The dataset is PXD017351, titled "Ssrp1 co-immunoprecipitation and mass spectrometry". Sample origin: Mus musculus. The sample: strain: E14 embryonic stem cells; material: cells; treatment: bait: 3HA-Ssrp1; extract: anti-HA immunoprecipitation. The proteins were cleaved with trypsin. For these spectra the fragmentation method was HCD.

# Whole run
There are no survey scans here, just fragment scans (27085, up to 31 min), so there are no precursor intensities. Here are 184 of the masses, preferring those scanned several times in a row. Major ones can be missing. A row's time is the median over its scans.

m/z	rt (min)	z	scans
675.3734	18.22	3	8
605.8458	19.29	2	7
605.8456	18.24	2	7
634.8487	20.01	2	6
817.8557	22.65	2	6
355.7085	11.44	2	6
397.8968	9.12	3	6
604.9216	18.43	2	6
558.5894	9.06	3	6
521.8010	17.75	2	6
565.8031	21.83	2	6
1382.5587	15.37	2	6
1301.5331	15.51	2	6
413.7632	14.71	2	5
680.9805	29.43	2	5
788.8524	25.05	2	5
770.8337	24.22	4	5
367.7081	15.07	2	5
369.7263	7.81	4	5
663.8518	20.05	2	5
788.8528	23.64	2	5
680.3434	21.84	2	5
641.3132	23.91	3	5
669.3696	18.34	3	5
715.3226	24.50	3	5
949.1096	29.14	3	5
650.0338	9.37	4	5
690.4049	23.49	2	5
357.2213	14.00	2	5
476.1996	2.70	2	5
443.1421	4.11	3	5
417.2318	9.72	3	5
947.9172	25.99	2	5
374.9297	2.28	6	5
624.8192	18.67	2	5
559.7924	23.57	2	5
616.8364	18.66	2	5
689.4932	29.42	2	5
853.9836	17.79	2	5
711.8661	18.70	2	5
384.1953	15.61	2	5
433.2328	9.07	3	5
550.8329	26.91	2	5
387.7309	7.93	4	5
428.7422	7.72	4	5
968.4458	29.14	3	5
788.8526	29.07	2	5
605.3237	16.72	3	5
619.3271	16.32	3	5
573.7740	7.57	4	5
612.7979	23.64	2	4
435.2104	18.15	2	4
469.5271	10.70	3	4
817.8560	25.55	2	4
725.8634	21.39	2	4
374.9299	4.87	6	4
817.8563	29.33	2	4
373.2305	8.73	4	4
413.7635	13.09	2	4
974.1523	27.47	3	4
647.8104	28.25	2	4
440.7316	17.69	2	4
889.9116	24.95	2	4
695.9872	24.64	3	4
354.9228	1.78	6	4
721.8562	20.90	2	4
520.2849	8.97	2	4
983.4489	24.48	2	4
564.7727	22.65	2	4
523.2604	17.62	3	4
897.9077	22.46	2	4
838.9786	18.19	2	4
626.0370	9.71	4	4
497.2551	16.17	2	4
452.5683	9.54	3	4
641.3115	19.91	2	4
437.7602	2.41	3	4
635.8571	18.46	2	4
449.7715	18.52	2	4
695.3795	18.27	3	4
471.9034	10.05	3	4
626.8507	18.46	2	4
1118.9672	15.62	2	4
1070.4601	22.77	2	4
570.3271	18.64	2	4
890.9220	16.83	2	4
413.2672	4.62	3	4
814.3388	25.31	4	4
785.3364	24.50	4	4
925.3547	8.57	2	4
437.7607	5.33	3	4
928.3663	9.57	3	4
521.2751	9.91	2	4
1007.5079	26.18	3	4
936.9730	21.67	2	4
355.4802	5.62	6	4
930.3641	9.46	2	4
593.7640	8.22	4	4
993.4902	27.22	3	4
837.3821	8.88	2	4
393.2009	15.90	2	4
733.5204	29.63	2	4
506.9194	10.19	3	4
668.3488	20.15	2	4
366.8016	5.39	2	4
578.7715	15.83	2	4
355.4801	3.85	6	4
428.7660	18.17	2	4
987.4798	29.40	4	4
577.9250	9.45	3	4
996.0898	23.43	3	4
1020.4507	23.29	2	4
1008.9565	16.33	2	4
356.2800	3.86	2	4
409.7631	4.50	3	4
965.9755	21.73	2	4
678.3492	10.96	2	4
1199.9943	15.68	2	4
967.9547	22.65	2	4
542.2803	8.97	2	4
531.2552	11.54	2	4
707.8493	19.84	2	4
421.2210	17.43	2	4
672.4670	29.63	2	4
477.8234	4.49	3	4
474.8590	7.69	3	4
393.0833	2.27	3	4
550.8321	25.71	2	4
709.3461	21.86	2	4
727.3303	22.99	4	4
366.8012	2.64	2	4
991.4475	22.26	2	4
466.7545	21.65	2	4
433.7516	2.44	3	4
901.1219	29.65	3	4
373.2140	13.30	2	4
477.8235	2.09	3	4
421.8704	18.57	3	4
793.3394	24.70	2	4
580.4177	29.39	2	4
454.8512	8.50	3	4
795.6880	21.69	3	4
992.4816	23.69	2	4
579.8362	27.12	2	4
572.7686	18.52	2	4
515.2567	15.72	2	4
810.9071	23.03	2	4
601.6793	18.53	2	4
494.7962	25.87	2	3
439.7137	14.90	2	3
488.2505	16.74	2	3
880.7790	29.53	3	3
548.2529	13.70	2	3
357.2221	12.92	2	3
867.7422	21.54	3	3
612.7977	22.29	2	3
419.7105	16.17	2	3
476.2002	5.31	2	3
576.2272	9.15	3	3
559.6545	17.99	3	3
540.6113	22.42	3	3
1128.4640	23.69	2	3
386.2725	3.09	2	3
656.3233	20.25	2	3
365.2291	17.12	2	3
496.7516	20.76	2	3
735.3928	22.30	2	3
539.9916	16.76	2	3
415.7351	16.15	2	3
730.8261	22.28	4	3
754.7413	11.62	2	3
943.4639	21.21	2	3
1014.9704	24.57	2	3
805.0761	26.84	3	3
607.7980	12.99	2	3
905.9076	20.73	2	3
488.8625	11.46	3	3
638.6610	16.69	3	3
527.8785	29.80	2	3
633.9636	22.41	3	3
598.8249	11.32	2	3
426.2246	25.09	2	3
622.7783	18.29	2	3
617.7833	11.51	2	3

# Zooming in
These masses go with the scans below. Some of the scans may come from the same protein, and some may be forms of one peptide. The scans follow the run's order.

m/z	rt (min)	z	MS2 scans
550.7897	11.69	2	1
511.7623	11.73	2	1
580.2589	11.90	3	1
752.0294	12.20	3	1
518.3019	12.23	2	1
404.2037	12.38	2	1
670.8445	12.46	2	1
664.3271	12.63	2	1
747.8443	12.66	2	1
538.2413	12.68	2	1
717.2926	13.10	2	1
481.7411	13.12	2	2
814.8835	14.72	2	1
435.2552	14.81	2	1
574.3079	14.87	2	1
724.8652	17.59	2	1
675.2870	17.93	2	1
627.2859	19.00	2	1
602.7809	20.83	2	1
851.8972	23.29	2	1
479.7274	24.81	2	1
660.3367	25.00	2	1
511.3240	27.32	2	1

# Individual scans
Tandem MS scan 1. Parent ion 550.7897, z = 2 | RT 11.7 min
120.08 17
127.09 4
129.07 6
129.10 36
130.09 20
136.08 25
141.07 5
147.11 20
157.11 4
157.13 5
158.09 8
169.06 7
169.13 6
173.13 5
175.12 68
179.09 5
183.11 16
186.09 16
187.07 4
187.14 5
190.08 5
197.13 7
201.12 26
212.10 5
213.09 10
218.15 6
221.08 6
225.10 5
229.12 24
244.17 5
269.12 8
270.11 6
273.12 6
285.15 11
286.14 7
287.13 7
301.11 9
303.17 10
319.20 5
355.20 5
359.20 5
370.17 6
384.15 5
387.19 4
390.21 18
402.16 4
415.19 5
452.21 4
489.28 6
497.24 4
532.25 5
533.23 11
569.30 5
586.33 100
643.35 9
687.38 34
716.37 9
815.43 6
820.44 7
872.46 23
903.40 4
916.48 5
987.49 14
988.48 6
Putative peptide: LDGQTPVSQR
Estimated confidence: near certain, 99%
Fragment annotation: 157.11 -> y1-H2O; 158.09 -> y1-NH3; 169.13 -> PV-CO internal; 175.12 -> y1; 186.09 -> GQ internal; 197.13 -> PV internal; 201.12 -> a2; 229.12 -> b2; 269.12 -> GQT-H2O internal; 285.15 -> y5-NH3^2; 286.14 -> b3; 287.13 -> GQT internal; 301.11 -> DGQ internal; 390.21 -> y3; 402.16 -> DGQT internal; 489.28 -> y4; 497.24 -> b5-H2O; 569.30 -> y5-NH3; 586.33 -> y5; 687.38 -> y6; 815.43 -> y7; 872.46 -> y8; 987.49 -> y9

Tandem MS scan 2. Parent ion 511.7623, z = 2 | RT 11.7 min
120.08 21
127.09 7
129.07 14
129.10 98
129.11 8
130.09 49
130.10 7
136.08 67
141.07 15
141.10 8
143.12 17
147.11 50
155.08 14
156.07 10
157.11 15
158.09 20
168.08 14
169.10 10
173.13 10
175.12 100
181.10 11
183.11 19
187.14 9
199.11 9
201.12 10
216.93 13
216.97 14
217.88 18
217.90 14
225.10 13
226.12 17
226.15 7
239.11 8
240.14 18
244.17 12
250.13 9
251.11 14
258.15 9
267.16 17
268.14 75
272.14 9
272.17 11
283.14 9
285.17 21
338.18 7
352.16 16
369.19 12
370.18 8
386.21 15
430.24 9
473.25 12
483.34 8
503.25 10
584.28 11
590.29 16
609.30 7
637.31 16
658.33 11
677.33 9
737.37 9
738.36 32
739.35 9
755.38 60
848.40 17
Putative peptide: RQTSMFPR
Estimated confidence: very likely, 95%
Fragment annotation: 120.08 -> imm. F; 129.11 -> a1; 157.11 -> y1-H2O; 158.09 -> y1-NH3; 175.12 -> y1; 267.16 -> b2-H2O; 268.14 -> b2-NH3; 272.17 -> y2; 285.17 -> b2; 369.19 -> b3-NH3; 386.21 -> b3; 473.25 -> b4; 503.25 -> prec-NH3^2; 637.31 -> y5; 738.36 -> y6; 848.40 -> b7

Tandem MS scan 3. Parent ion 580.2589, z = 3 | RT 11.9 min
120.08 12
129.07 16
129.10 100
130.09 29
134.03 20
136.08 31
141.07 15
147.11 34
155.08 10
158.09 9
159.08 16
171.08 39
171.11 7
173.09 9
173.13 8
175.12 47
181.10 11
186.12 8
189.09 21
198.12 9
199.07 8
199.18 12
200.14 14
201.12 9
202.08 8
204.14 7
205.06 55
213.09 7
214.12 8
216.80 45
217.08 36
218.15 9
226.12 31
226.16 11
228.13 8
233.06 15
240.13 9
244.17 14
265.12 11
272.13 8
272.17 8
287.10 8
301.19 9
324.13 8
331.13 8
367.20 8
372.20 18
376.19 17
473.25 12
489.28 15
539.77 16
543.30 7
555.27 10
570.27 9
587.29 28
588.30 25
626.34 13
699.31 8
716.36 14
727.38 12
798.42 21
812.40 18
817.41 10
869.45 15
Putative peptide: AC[+58.0055]DGNVDHAATHISNR
Estimated confidence: very likely, 90%
Fragment annotation: 158.09 -> y1-NH3; 175.12 -> y1; 205.06 -> a2; 233.06 -> b2; 272.13 -> y2-NH3; 287.10 -> DGN internal; 324.13 -> DHA internal; 376.19 -> y3; 489.28 -> y4; 626.34 -> y5; 727.38 -> y6; 798.42 -> y7; 869.45 -> y8

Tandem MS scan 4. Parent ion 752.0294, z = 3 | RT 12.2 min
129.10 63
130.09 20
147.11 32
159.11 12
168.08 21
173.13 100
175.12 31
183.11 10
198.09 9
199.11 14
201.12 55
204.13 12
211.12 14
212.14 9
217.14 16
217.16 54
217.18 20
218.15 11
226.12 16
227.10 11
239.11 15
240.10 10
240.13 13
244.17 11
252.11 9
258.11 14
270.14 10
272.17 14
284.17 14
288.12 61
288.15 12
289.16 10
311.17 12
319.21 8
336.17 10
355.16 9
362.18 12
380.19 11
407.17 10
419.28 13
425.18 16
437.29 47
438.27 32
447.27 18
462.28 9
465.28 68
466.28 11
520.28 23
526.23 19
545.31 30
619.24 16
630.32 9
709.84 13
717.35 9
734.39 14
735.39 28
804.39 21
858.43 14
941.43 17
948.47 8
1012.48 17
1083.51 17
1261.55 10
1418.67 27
Putative peptide: SLSSTSSSVPTHAAHSGDATTPR
Estimated confidence: near certain, 99%
Fragment annotation: 173.13 -> a2; 175.12 -> y1; 183.11 -> b2-H2O; 201.12 -> b2; 270.14 -> b3-H2O; 272.17 -> y2; 288.12 -> DAT internal; 288.15 -> b3; 336.17 -> PTH internal; 545.31 -> y5; 709.84 -> y14^2; 717.35 -> y7; 804.39 -> y8; 941.43 -> y9; 1012.48 -> y10; 1083.51 -> y11; 1418.67 -> y14

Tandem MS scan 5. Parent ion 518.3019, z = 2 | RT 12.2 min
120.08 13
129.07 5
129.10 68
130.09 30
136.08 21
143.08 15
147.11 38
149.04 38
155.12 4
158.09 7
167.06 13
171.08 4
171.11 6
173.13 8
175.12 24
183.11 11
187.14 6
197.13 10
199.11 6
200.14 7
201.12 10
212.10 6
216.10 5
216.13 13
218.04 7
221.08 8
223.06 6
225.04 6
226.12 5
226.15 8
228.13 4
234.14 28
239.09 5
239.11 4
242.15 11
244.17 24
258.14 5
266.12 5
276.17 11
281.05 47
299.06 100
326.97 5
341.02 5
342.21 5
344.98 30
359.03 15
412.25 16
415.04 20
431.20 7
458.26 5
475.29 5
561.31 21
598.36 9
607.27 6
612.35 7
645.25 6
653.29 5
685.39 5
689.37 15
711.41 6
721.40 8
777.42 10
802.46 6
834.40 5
Putative peptide: IYQRQISK
Estimated confidence: very likely, 90%
Fragment annotation: 129.10 -> y1-H2O; 130.09 -> y1-NH3; 136.08 -> imm. Y; 147.11 -> y1; 216.13 -> y2-H2O; 234.14 -> y2; 458.26 -> y4-NH3; 475.29 -> y4; 561.31 -> b4; 689.37 -> b5; 802.46 -> b6

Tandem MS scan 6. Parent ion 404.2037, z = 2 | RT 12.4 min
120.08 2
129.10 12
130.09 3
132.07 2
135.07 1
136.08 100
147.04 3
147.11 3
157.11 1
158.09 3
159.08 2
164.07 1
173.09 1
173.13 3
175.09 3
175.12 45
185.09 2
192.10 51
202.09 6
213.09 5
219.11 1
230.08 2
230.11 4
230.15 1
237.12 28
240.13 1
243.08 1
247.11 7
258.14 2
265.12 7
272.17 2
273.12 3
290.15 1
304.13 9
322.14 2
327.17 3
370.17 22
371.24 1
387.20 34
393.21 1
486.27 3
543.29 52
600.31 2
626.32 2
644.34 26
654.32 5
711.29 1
Putative peptide: YTGVPDR
Estimated confidence: near certain, 99%
Fragment annotation: 136.08 -> imm. Y; 157.11 -> y1-H2O; 158.09 -> y1-NH3; 159.08 -> TG internal; 175.12 -> y1; 185.09 -> PD-CO internal; 213.09 -> PD internal; 237.12 -> a2; 240.13 -> TGV-H2O internal; 247.11 -> b2-H2O; 258.14 -> TGV internal; 265.12 -> b2; 273.12 -> y2-NH3; 290.15 -> y2; 304.13 -> b3-H2O; 322.14 -> b3; 370.17 -> y3-NH3; 387.20 -> y3; 486.27 -> y4; 543.29 -> y5; 626.32 -> y6-H2O; 644.34 -> y6

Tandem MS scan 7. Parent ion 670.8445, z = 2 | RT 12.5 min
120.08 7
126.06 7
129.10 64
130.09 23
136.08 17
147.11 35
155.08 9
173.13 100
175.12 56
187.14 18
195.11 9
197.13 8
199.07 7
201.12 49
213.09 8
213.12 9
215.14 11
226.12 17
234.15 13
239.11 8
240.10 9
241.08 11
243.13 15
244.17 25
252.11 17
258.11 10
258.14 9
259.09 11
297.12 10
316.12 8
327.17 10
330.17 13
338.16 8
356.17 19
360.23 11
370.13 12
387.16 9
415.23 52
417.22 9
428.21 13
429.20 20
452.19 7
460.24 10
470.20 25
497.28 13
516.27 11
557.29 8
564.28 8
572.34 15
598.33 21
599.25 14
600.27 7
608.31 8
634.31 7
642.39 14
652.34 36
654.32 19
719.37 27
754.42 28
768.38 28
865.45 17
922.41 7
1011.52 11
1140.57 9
Putative peptide: SLEEQGVTHNVK
Estimated confidence: near certain, 99%
Fragment annotation: 129.10 -> y1-H2O; 130.09 -> y1-NH3; 147.11 -> y1; 173.13 -> a2; 201.12 -> b2; 258.14 -> GVT internal; 330.17 -> b3; 360.23 -> y3; 497.28 -> y4; 598.33 -> y5; 754.42 -> y7; 865.45 -> y8-NH3; 1011.52 -> y9; 1140.57 -> y10

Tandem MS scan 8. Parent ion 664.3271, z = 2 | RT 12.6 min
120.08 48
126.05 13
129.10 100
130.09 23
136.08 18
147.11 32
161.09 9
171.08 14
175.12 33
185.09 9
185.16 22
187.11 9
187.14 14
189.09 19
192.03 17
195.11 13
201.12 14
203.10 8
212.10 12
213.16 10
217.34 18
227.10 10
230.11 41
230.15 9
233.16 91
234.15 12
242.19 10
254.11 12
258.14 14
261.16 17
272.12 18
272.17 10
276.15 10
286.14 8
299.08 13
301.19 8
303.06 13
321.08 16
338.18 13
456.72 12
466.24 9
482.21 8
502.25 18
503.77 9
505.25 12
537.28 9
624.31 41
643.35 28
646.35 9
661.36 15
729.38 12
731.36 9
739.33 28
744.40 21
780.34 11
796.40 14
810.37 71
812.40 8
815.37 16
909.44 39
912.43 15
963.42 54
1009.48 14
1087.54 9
Putative peptide: no peptide assigned

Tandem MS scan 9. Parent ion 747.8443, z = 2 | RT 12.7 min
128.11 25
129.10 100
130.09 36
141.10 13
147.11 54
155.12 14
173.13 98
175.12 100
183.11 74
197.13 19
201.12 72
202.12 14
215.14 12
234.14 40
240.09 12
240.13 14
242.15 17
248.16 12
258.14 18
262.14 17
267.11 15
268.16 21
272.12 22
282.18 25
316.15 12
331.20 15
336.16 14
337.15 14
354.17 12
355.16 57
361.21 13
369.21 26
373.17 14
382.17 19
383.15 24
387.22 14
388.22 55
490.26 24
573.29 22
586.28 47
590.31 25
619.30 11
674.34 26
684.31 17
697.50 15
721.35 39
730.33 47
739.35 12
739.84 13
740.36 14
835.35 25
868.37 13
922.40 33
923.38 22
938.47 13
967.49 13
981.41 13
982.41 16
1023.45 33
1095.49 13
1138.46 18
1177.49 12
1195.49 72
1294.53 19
Putative peptide: VTVGDTSC[+58.0055]TGQGPSK
Estimated confidence: very likely, 90%
Fragment annotation: 129.10 -> y1-H2O; 130.09 -> y1-NH3; 147.11 -> y1; 173.13 -> a2; 183.11 -> b2-H2O; 201.12 -> b2; 202.12 -> b2 isotope; 234.14 -> y2; 272.12 -> VGD internal; 282.18 -> b3-H2O; 331.20 -> y3; 388.22 -> y4; 573.29 -> b6; 674.34 -> y7; 835.35 -> y8; 922.40 -> b9; 1023.45 -> y10; 1138.46 -> y11; 1177.49 -> y12-H2O; 1195.49 -> y12; 1294.53 -> y13

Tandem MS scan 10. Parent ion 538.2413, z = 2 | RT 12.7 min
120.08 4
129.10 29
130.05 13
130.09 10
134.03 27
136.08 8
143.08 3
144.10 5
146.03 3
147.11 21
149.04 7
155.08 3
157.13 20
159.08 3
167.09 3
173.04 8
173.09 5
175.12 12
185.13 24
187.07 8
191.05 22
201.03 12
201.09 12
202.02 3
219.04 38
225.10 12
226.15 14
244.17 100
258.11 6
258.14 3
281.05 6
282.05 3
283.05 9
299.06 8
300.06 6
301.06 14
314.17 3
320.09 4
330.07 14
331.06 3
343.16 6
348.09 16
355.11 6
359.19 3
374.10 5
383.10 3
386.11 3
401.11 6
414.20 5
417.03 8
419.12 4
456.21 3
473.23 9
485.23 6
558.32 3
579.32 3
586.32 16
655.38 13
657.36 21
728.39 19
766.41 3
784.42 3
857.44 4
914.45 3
Putative peptide: C[+58.0055]GEAALNDPK
Estimated confidence: very likely, 90%
Fragment annotation: 129.10 -> y1-H2O; 130.09 -> y1-NH3; 134.03 -> a1; 143.08 -> AA internal; 147.11 -> y1; 157.13 -> AL-CO internal; 159.08 -> GE-CO internal; 173.09 -> EA-CO internal; 185.13 -> AL internal; 187.07 -> GE internal; 191.05 -> a2; 201.03 -> b2-H2O; 201.09 -> EA internal; 219.04 -> b2; 226.15 -> y2-H2O; 244.17 -> y2; 258.11 -> GEA internal; 320.09 -> a3; 330.07 -> b3-H2O; 343.16 -> LND internal; 348.09 -> b3; 359.19 -> y3; 401.11 -> b4-H2O; 414.20 -> ALND internal; 419.12 -> b4; 456.21 -> y4-NH3; 473.23 -> y4; 586.32 -> y5; 657.36 -> y6; 728.39 -> y7; 857.44 -> y8; 914.45 -> y9

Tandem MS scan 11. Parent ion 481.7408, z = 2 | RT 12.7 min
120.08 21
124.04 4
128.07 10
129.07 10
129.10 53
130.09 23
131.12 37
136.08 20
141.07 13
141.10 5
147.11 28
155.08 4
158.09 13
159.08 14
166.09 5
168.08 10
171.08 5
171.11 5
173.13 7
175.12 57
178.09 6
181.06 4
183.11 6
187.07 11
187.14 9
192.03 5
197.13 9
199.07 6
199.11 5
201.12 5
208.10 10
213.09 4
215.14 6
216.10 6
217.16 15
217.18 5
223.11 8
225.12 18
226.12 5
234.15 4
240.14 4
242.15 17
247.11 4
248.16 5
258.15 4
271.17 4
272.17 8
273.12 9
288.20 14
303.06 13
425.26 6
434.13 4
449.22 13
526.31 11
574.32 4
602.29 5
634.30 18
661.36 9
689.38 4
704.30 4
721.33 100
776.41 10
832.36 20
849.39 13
Putative peptide: IQSGQC[+58.0055]LR
Estimated confidence: very likely, 90%
Fragment annotation: 158.09 -> y1-NH3; 175.12 -> y1; 225.12 -> b2-NH3; 242.15 -> b2; 271.17 -> y2-NH3; 273.12 -> QSG internal; 288.20 -> y2; 434.13 -> SGQC[+58.0055] internal; 449.22 -> y3; 634.30 -> y5; 704.30 -> y6-NH3; 721.33 -> y6; 832.36 -> y7-NH3; 849.39 -> y7

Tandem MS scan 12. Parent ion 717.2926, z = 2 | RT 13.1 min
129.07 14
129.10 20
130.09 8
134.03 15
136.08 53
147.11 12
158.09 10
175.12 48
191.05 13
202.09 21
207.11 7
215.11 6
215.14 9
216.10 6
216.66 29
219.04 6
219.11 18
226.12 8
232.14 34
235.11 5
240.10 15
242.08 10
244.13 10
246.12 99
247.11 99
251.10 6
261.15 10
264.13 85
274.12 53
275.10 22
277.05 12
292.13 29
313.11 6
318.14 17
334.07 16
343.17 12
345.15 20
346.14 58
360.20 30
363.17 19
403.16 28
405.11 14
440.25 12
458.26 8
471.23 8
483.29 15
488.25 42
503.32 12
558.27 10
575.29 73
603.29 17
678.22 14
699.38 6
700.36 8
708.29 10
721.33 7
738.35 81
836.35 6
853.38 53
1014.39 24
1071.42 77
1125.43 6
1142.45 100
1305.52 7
Putative peptide: QYAGC[+58.0055]DYSQQGR
Estimated confidence: very likely, 90%
Fragment annotation: 129.07 -> AG internal; 136.08 -> imm. Y; 158.09 -> y1-NH3; 175.12 -> y1; 191.05 -> GC[+58.0055]-CO internal; 207.11 -> YA-CO internal; 215.11 -> y2-NH3; 216.10 -> SQ internal; 219.04 -> GC[+58.0055] internal; 232.14 -> y2; 235.11 -> YA internal; 251.10 -> YS internal; 264.13 -> a2; 274.12 -> b2-H2O; 275.10 -> b2-NH3; 277.05 -> C[+58.0055]D internal; 292.13 -> b2; 334.07 -> GC[+58.0055]D internal; 343.17 -> y3-NH3; 345.15 -> b3-H2O; 346.14 -> b3-NH3; 360.20 -> y3; 363.17 -> b3; 403.16 -> b4-NH3; 405.11 -> AGC[+58.0055]D internal; 471.23 -> y4-NH3; 558.27 -> y5-NH3; 575.29 -> y5; 678.22 -> b6-H2O; 708.29 -> prec-H2O^2; 721.33 -> y6-NH3; 738.35 -> y6; 836.35 -> y7-NH3; 853.38 -> y7; 1014.39 -> y8; 1071.42 -> y9; 1125.43 -> y10-NH3; 1142.45 -> y10; 1305.52 -> y11

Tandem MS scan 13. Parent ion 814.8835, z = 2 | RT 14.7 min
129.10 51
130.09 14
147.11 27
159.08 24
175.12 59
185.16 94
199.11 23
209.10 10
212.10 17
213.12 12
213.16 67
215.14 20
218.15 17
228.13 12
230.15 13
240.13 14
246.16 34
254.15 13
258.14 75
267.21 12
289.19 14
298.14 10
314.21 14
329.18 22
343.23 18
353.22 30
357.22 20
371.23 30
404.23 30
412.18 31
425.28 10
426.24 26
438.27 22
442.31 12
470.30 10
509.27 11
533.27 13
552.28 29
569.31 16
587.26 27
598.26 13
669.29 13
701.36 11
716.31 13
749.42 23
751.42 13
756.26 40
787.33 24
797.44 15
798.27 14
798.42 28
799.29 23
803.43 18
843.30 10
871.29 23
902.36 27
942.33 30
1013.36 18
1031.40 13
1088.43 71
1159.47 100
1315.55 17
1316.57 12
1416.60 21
Putative peptide: VLTGVAGEDAEC[+58.0055]HAAK
Estimated confidence: very likely, 90%
Fragment annotation: 129.10 -> y1-H2O; 130.09 -> y1-NH3; 147.11 -> y1; 159.08 -> TG internal; 185.16 -> a2; 209.10 -> HA internal; 213.16 -> b2; 215.14 -> LT internal; 218.15 -> y2; 228.13 -> GVA internal; 240.13 -> TGV-H2O internal; 258.14 -> TGV internal; 289.19 -> y3; 314.21 -> b3; 329.18 -> TGVA internal; 343.23 -> a4; 353.22 -> b4-H2O; 371.23 -> b4; 426.24 -> y4; 470.30 -> b5; 587.26 -> y5; 716.31 -> y6; 787.33 -> y7; 902.36 -> y8; 1031.40 -> y9; 1088.43 -> y10; 1159.47 -> y11; 1315.55 -> y13; 1416.60 -> y14

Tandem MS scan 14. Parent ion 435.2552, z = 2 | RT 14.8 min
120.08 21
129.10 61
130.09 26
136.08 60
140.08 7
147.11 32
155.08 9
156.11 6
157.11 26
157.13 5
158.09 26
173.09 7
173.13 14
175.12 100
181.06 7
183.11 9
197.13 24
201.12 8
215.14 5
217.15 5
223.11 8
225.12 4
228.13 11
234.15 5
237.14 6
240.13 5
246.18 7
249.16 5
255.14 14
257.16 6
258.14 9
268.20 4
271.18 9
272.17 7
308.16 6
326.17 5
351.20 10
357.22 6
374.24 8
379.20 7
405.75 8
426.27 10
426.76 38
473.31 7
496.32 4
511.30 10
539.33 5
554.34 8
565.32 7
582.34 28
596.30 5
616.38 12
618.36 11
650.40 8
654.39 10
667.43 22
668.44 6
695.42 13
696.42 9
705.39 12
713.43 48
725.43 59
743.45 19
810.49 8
Putative peptide: unassigned

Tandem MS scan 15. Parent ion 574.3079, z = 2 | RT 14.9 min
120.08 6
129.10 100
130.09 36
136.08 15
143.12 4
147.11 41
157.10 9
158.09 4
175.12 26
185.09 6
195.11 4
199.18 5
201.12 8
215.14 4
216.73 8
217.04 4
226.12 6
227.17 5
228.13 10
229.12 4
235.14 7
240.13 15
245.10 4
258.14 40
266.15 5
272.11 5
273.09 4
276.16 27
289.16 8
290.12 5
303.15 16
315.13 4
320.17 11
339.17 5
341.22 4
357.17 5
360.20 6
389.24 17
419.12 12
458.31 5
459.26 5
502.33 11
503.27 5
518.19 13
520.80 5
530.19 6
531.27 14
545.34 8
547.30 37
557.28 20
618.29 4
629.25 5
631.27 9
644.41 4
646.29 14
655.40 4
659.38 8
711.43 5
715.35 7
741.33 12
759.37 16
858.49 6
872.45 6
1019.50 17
Putative peptide: KC[+58.0055]EQVLIEK
Estimated confidence: very likely, 90%
Fragment annotation: 129.10 -> y1-H2O; 130.09 -> y1-NH3; 147.11 -> y1; 258.14 -> y2-H2O; 272.11 -> b2-H2O; 273.09 -> b2-NH3; 276.16 -> y2; 290.12 -> b2; 315.13 -> b5-NH3^2; 339.17 -> EQV-H2O internal; 341.22 -> QVL internal; 357.17 -> EQV internal; 389.24 -> y3; 419.12 -> C[+58.0055]EQ internal; 502.33 -> y4; 518.19 -> C[+58.0055]EQV internal; 530.19 -> b4-NH3; 618.29 -> a5; 629.25 -> b5-NH3; 646.29 -> b5; 759.37 -> b6; 858.49 -> y7; 872.45 -> b7; 1019.50 -> y8

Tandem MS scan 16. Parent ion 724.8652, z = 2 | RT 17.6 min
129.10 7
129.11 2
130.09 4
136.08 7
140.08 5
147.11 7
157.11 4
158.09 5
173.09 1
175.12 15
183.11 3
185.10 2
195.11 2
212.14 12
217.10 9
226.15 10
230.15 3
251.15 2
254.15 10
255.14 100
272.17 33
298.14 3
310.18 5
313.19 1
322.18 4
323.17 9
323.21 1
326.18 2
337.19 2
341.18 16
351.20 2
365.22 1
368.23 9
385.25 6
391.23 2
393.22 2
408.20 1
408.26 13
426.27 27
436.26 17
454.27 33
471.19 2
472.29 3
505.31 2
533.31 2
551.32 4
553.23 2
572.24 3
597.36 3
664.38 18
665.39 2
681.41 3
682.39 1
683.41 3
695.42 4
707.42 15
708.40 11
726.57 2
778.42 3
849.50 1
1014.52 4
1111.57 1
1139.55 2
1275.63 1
Putative peptide: GPRPLEQVTC[+58.0055]YK
Estimated confidence: very likely, 90%
Fragment annotation: 129.10 -> y1-H2O; 129.11 -> imm. R; 130.09 -> y1-NH3; 136.08 -> imm. Y; 147.11 -> y1; 310.18 -> y2; 471.19 -> y3; 572.24 -> y4; 778.42 -> b7; 1139.55 -> b10

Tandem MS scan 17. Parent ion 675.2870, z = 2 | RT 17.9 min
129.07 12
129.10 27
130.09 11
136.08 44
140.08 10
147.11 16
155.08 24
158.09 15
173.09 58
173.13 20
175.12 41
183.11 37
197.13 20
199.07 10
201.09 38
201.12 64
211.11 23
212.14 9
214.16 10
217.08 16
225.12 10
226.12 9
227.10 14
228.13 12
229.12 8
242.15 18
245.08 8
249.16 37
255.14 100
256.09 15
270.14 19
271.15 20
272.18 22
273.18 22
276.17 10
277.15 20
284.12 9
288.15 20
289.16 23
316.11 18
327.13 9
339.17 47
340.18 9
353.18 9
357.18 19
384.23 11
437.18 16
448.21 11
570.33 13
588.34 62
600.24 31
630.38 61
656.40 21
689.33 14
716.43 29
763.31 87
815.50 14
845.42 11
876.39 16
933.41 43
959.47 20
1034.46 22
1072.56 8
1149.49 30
Putative peptide: AEDTGIYYC[+58.0055]TR
Estimated confidence: very likely, 90%
Fragment annotation: 136.08 -> imm. Y; 158.09 -> y1-NH3; 173.09 -> a2; 175.12 -> y1; 201.09 -> b2; 276.17 -> y2; 316.11 -> b3; 437.18 -> y3; 600.24 -> y4; 763.31 -> y5; 876.39 -> y6; 933.41 -> y7; 1034.46 -> y8; 1149.49 -> y9

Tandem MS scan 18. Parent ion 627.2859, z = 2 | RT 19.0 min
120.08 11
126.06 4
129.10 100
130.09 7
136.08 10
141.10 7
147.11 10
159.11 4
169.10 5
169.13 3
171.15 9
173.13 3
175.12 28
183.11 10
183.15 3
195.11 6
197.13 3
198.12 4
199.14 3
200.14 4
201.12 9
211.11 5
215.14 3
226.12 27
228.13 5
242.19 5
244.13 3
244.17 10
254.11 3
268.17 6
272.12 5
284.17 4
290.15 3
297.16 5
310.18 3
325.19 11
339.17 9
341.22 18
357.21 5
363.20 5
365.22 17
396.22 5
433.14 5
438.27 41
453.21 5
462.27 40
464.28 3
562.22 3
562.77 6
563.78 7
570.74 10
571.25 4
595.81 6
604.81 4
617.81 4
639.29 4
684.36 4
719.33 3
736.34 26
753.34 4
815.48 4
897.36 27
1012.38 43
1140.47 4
Putative peptide: IKDC[+58.0055]PWYDR
Estimated confidence: very likely, 90%
Fragment annotation: 136.08 -> imm. Y; 175.12 -> y1; 242.19 -> b2; 290.15 -> y2; 357.21 -> b3; 453.21 -> y3; 570.74 -> y8^2; 639.29 -> y4; 736.34 -> y5; 897.36 -> y6; 1012.38 -> y7; 1140.47 -> y8

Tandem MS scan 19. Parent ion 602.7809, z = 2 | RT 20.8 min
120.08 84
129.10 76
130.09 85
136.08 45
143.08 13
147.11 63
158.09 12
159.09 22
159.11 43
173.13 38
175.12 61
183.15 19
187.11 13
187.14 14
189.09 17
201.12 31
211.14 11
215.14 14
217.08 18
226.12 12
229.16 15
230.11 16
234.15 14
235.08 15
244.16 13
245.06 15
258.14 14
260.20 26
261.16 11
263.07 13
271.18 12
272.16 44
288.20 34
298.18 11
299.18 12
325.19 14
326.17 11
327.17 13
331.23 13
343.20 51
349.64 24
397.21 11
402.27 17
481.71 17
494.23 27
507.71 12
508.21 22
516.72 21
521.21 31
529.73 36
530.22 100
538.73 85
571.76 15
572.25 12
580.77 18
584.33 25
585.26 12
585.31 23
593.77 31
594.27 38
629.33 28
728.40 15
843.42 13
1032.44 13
Putative peptide: C[+58.0055]TVDVPEDLR
Estimated confidence: very likely, 90%
Fragment annotation: 158.09 -> y1-NH3; 175.12 -> y1; 235.08 -> a2; 245.06 -> b2-H2O; 263.07 -> b2; 271.18 -> y2-NH3; 288.20 -> y2; 593.77 -> prec-H2O^2; 594.27 -> prec-NH3^2; 629.33 -> y5; 728.40 -> y6; 843.42 -> y7

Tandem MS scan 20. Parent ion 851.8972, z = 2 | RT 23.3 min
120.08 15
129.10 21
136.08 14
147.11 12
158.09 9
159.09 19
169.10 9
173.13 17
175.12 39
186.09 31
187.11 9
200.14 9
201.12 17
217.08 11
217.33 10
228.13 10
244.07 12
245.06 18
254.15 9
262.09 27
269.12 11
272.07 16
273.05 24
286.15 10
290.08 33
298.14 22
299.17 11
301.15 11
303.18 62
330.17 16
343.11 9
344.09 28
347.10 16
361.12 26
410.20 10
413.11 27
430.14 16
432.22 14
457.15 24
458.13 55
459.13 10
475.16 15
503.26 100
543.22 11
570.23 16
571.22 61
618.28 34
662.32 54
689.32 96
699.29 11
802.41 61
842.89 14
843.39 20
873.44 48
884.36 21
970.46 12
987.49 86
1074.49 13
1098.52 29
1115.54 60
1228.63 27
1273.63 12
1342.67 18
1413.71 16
Putative peptide: QC[+58.0055]ANLQNAIADAEQR
Estimated confidence: very likely, 90%
Fragment annotation: 158.09 -> y1-NH3; 175.12 -> y1; 186.09 -> AN internal; 200.14 -> NL-CO internal; 228.13 -> NL internal; 262.09 -> a2; 272.07 -> b2-H2O; 273.05 -> b2-NH3; 286.15 -> y2-NH3; 290.08 -> b2; 299.17 -> ANL internal; 303.18 -> y2; 343.11 -> b3-H2O; 344.09 -> b3-NH3; 347.10 -> C[+58.0055]AN internal; 361.12 -> b3; 432.22 -> y3; 457.15 -> b4-H2O; 458.13 -> b4-NH3; 475.16 -> b4; 503.26 -> y4; 570.23 -> b5-H2O; 571.22 -> b5-NH3; 618.28 -> y5; 689.32 -> y6; 802.41 -> y7; 842.89 -> prec-H2O^2; 843.39 -> prec-NH3^2; 873.44 -> y8; 884.36 -> b8-NH3; 970.46 -> y9-NH3; 987.49 -> y9; 1098.52 -> y10-NH3; 1115.54 -> y10; 1228.63 -> y11; 1342.67 -> y12; 1413.71 -> y13

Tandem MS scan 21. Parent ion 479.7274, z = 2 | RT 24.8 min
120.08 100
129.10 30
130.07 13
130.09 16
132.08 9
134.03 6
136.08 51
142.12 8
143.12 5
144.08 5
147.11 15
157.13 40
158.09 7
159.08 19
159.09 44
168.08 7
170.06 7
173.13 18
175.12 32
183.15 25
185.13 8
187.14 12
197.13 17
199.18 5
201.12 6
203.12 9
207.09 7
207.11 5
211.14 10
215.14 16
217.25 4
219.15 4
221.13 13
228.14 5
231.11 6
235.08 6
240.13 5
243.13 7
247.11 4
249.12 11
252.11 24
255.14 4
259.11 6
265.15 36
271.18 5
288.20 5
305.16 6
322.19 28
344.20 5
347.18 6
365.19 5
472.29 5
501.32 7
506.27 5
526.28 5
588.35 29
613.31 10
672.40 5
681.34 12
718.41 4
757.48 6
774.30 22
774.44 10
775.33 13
Putative peptide: AIC[+58.0055]SGFFR
Estimated confidence: very likely, 90%
Fragment annotation: 120.08 -> imm. F; 157.13 -> a2; 158.09 -> y1-NH3; 175.12 -> y1; 185.13 -> b2; 305.16 -> y2-NH3; 322.19 -> y2; 526.28 -> y4; 613.31 -> y5

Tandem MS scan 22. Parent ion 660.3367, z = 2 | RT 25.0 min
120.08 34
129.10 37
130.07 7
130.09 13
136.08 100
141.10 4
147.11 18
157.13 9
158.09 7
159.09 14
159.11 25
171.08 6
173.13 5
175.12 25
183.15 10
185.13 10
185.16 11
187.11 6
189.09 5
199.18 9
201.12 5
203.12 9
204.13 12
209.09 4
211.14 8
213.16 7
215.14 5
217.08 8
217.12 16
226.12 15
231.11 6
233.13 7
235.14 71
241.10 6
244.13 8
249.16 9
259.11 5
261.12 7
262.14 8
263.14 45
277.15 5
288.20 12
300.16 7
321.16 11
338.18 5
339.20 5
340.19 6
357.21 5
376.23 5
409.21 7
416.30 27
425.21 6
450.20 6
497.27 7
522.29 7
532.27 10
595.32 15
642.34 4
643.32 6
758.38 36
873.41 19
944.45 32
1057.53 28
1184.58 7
Putative peptide: VYLADYGLSYR
Estimated confidence: near certain, 99%
Fragment annotation: 136.08 -> imm. Y; 157.13 -> LA-CO internal; 158.09 -> y1-NH3; 173.13 -> LS-CO internal; 175.12 -> y1; 185.13 -> LA internal; 201.12 -> LS internal; 235.14 -> a2; 249.16 -> YL-CO internal; 263.14 -> b2; 277.15 -> YL internal; 300.16 -> LAD internal; 321.16 -> y2-NH3; 338.18 -> y2; 376.23 -> b3; 425.21 -> y3; 595.32 -> y5; 758.38 -> y6; 873.41 -> y7; 944.45 -> y8; 1057.53 -> y9

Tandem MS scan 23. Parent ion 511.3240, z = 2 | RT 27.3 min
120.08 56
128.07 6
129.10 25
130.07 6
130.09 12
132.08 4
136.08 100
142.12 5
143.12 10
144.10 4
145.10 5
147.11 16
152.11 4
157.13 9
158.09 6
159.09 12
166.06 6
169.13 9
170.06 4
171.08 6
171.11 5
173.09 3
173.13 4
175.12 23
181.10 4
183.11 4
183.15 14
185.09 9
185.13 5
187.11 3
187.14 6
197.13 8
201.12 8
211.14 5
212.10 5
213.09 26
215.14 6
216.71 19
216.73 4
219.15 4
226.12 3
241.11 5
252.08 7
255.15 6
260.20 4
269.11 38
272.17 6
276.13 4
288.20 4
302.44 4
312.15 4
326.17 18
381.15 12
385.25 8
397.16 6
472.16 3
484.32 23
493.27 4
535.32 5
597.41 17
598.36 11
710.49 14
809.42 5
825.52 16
Putative peptide: VPDLIVLPR
Estimated confidence: near certain, 99%
Fragment annotation: 158.09 -> y1-NH3; 169.13 -> a2; 175.12 -> y1; 197.13 -> b2; 255.15 -> y2-NH3; 272.17 -> y2; 312.15 -> b3; 385.25 -> y3; 484.32 -> y4; 597.41 -> y5; 710.49 -> y6; 825.52 -> y7

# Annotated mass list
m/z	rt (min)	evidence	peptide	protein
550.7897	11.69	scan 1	LDGQTPVSQR	Rad54b
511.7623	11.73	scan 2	RQTSMFPR	Dars1
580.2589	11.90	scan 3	AC[+58.0055]DGNVDHAATHISNR	Nub1
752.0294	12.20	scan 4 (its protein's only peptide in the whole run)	SLSSTSSSVPTHAAHSGDATTPR	Dlc1 (rests on one peptide)
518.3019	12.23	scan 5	IYQRQISK	Rad54b
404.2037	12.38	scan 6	YTGVPDR	Igkv6-32 (or a close relative)
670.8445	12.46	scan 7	SLEEQGVTHNVK	Nub1
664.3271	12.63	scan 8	not assigned	-
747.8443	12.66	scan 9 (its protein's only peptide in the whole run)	VTVGDTSC[+58.0055]TGQGPSK	Tarbp2 (rests on one peptide)
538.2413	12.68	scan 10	C[+58.0055]GEAALNDPK	Cul1
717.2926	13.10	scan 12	QYAGC[+58.0055]DYSQQGR	Yipf5
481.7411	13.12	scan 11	IQSGQC[+58.0055]LR	Smu1
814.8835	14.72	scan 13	VLTGVAGEDAEC[+58.0055]HAAK	Ipo7
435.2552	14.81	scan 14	not assigned	-
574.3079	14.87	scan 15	KC[+58.0055]EQVLIEK	Cul1
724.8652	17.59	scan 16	GPRPLEQVTC[+58.0055]YK	Cpsf4
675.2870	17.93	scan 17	AEDTGIYYC[+58.0055]TR	Ighv6-6
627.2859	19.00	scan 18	IKDC[+58.0055]PWYDR	Cpsf4
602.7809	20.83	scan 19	C[+58.0055]TVDVPEDLR	Fxr1
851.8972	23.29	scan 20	QC[+58.0055]ANLQNAIADAEQR	KRT5 of Homo sapiens (or a close relative), a contaminant
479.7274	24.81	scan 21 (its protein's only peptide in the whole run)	AIC[+58.0055]SGFFR	Dhx8 (rests on one peptide)
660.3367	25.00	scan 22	VYLADYGLSYR	Vrk2
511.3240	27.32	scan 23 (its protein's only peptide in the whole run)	VPDLIVLPR	Cep95 (rests on one peptide)

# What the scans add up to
- Scans 1 and 5: 2 peptides of DNA repair and recombination protein RAD54B (Rad54b, Q6PFE3). These scans cover residues 668-677 and 756-763 of its 886 residues.
- Scans 3 and 7: 2 peptides of NEDD8 ultimate buster 1 (Nub1, P54729). These scans cover residues 142-153 and 398-413 of its 614 residues.
- Scans 10 and 15: 2 peptides of Cullin-1 (Cul1, Q9WTX6). These scans cover residues 290-298 and 355-364 of its 776 residues.
- Scans 16 and 18: 2 peptides of Cleavage and polyadenylation specificity factor subunit 4 (Cpsf4, E0CXT7). These scans cover residues 121-129 and 236-247 of its 269 residues.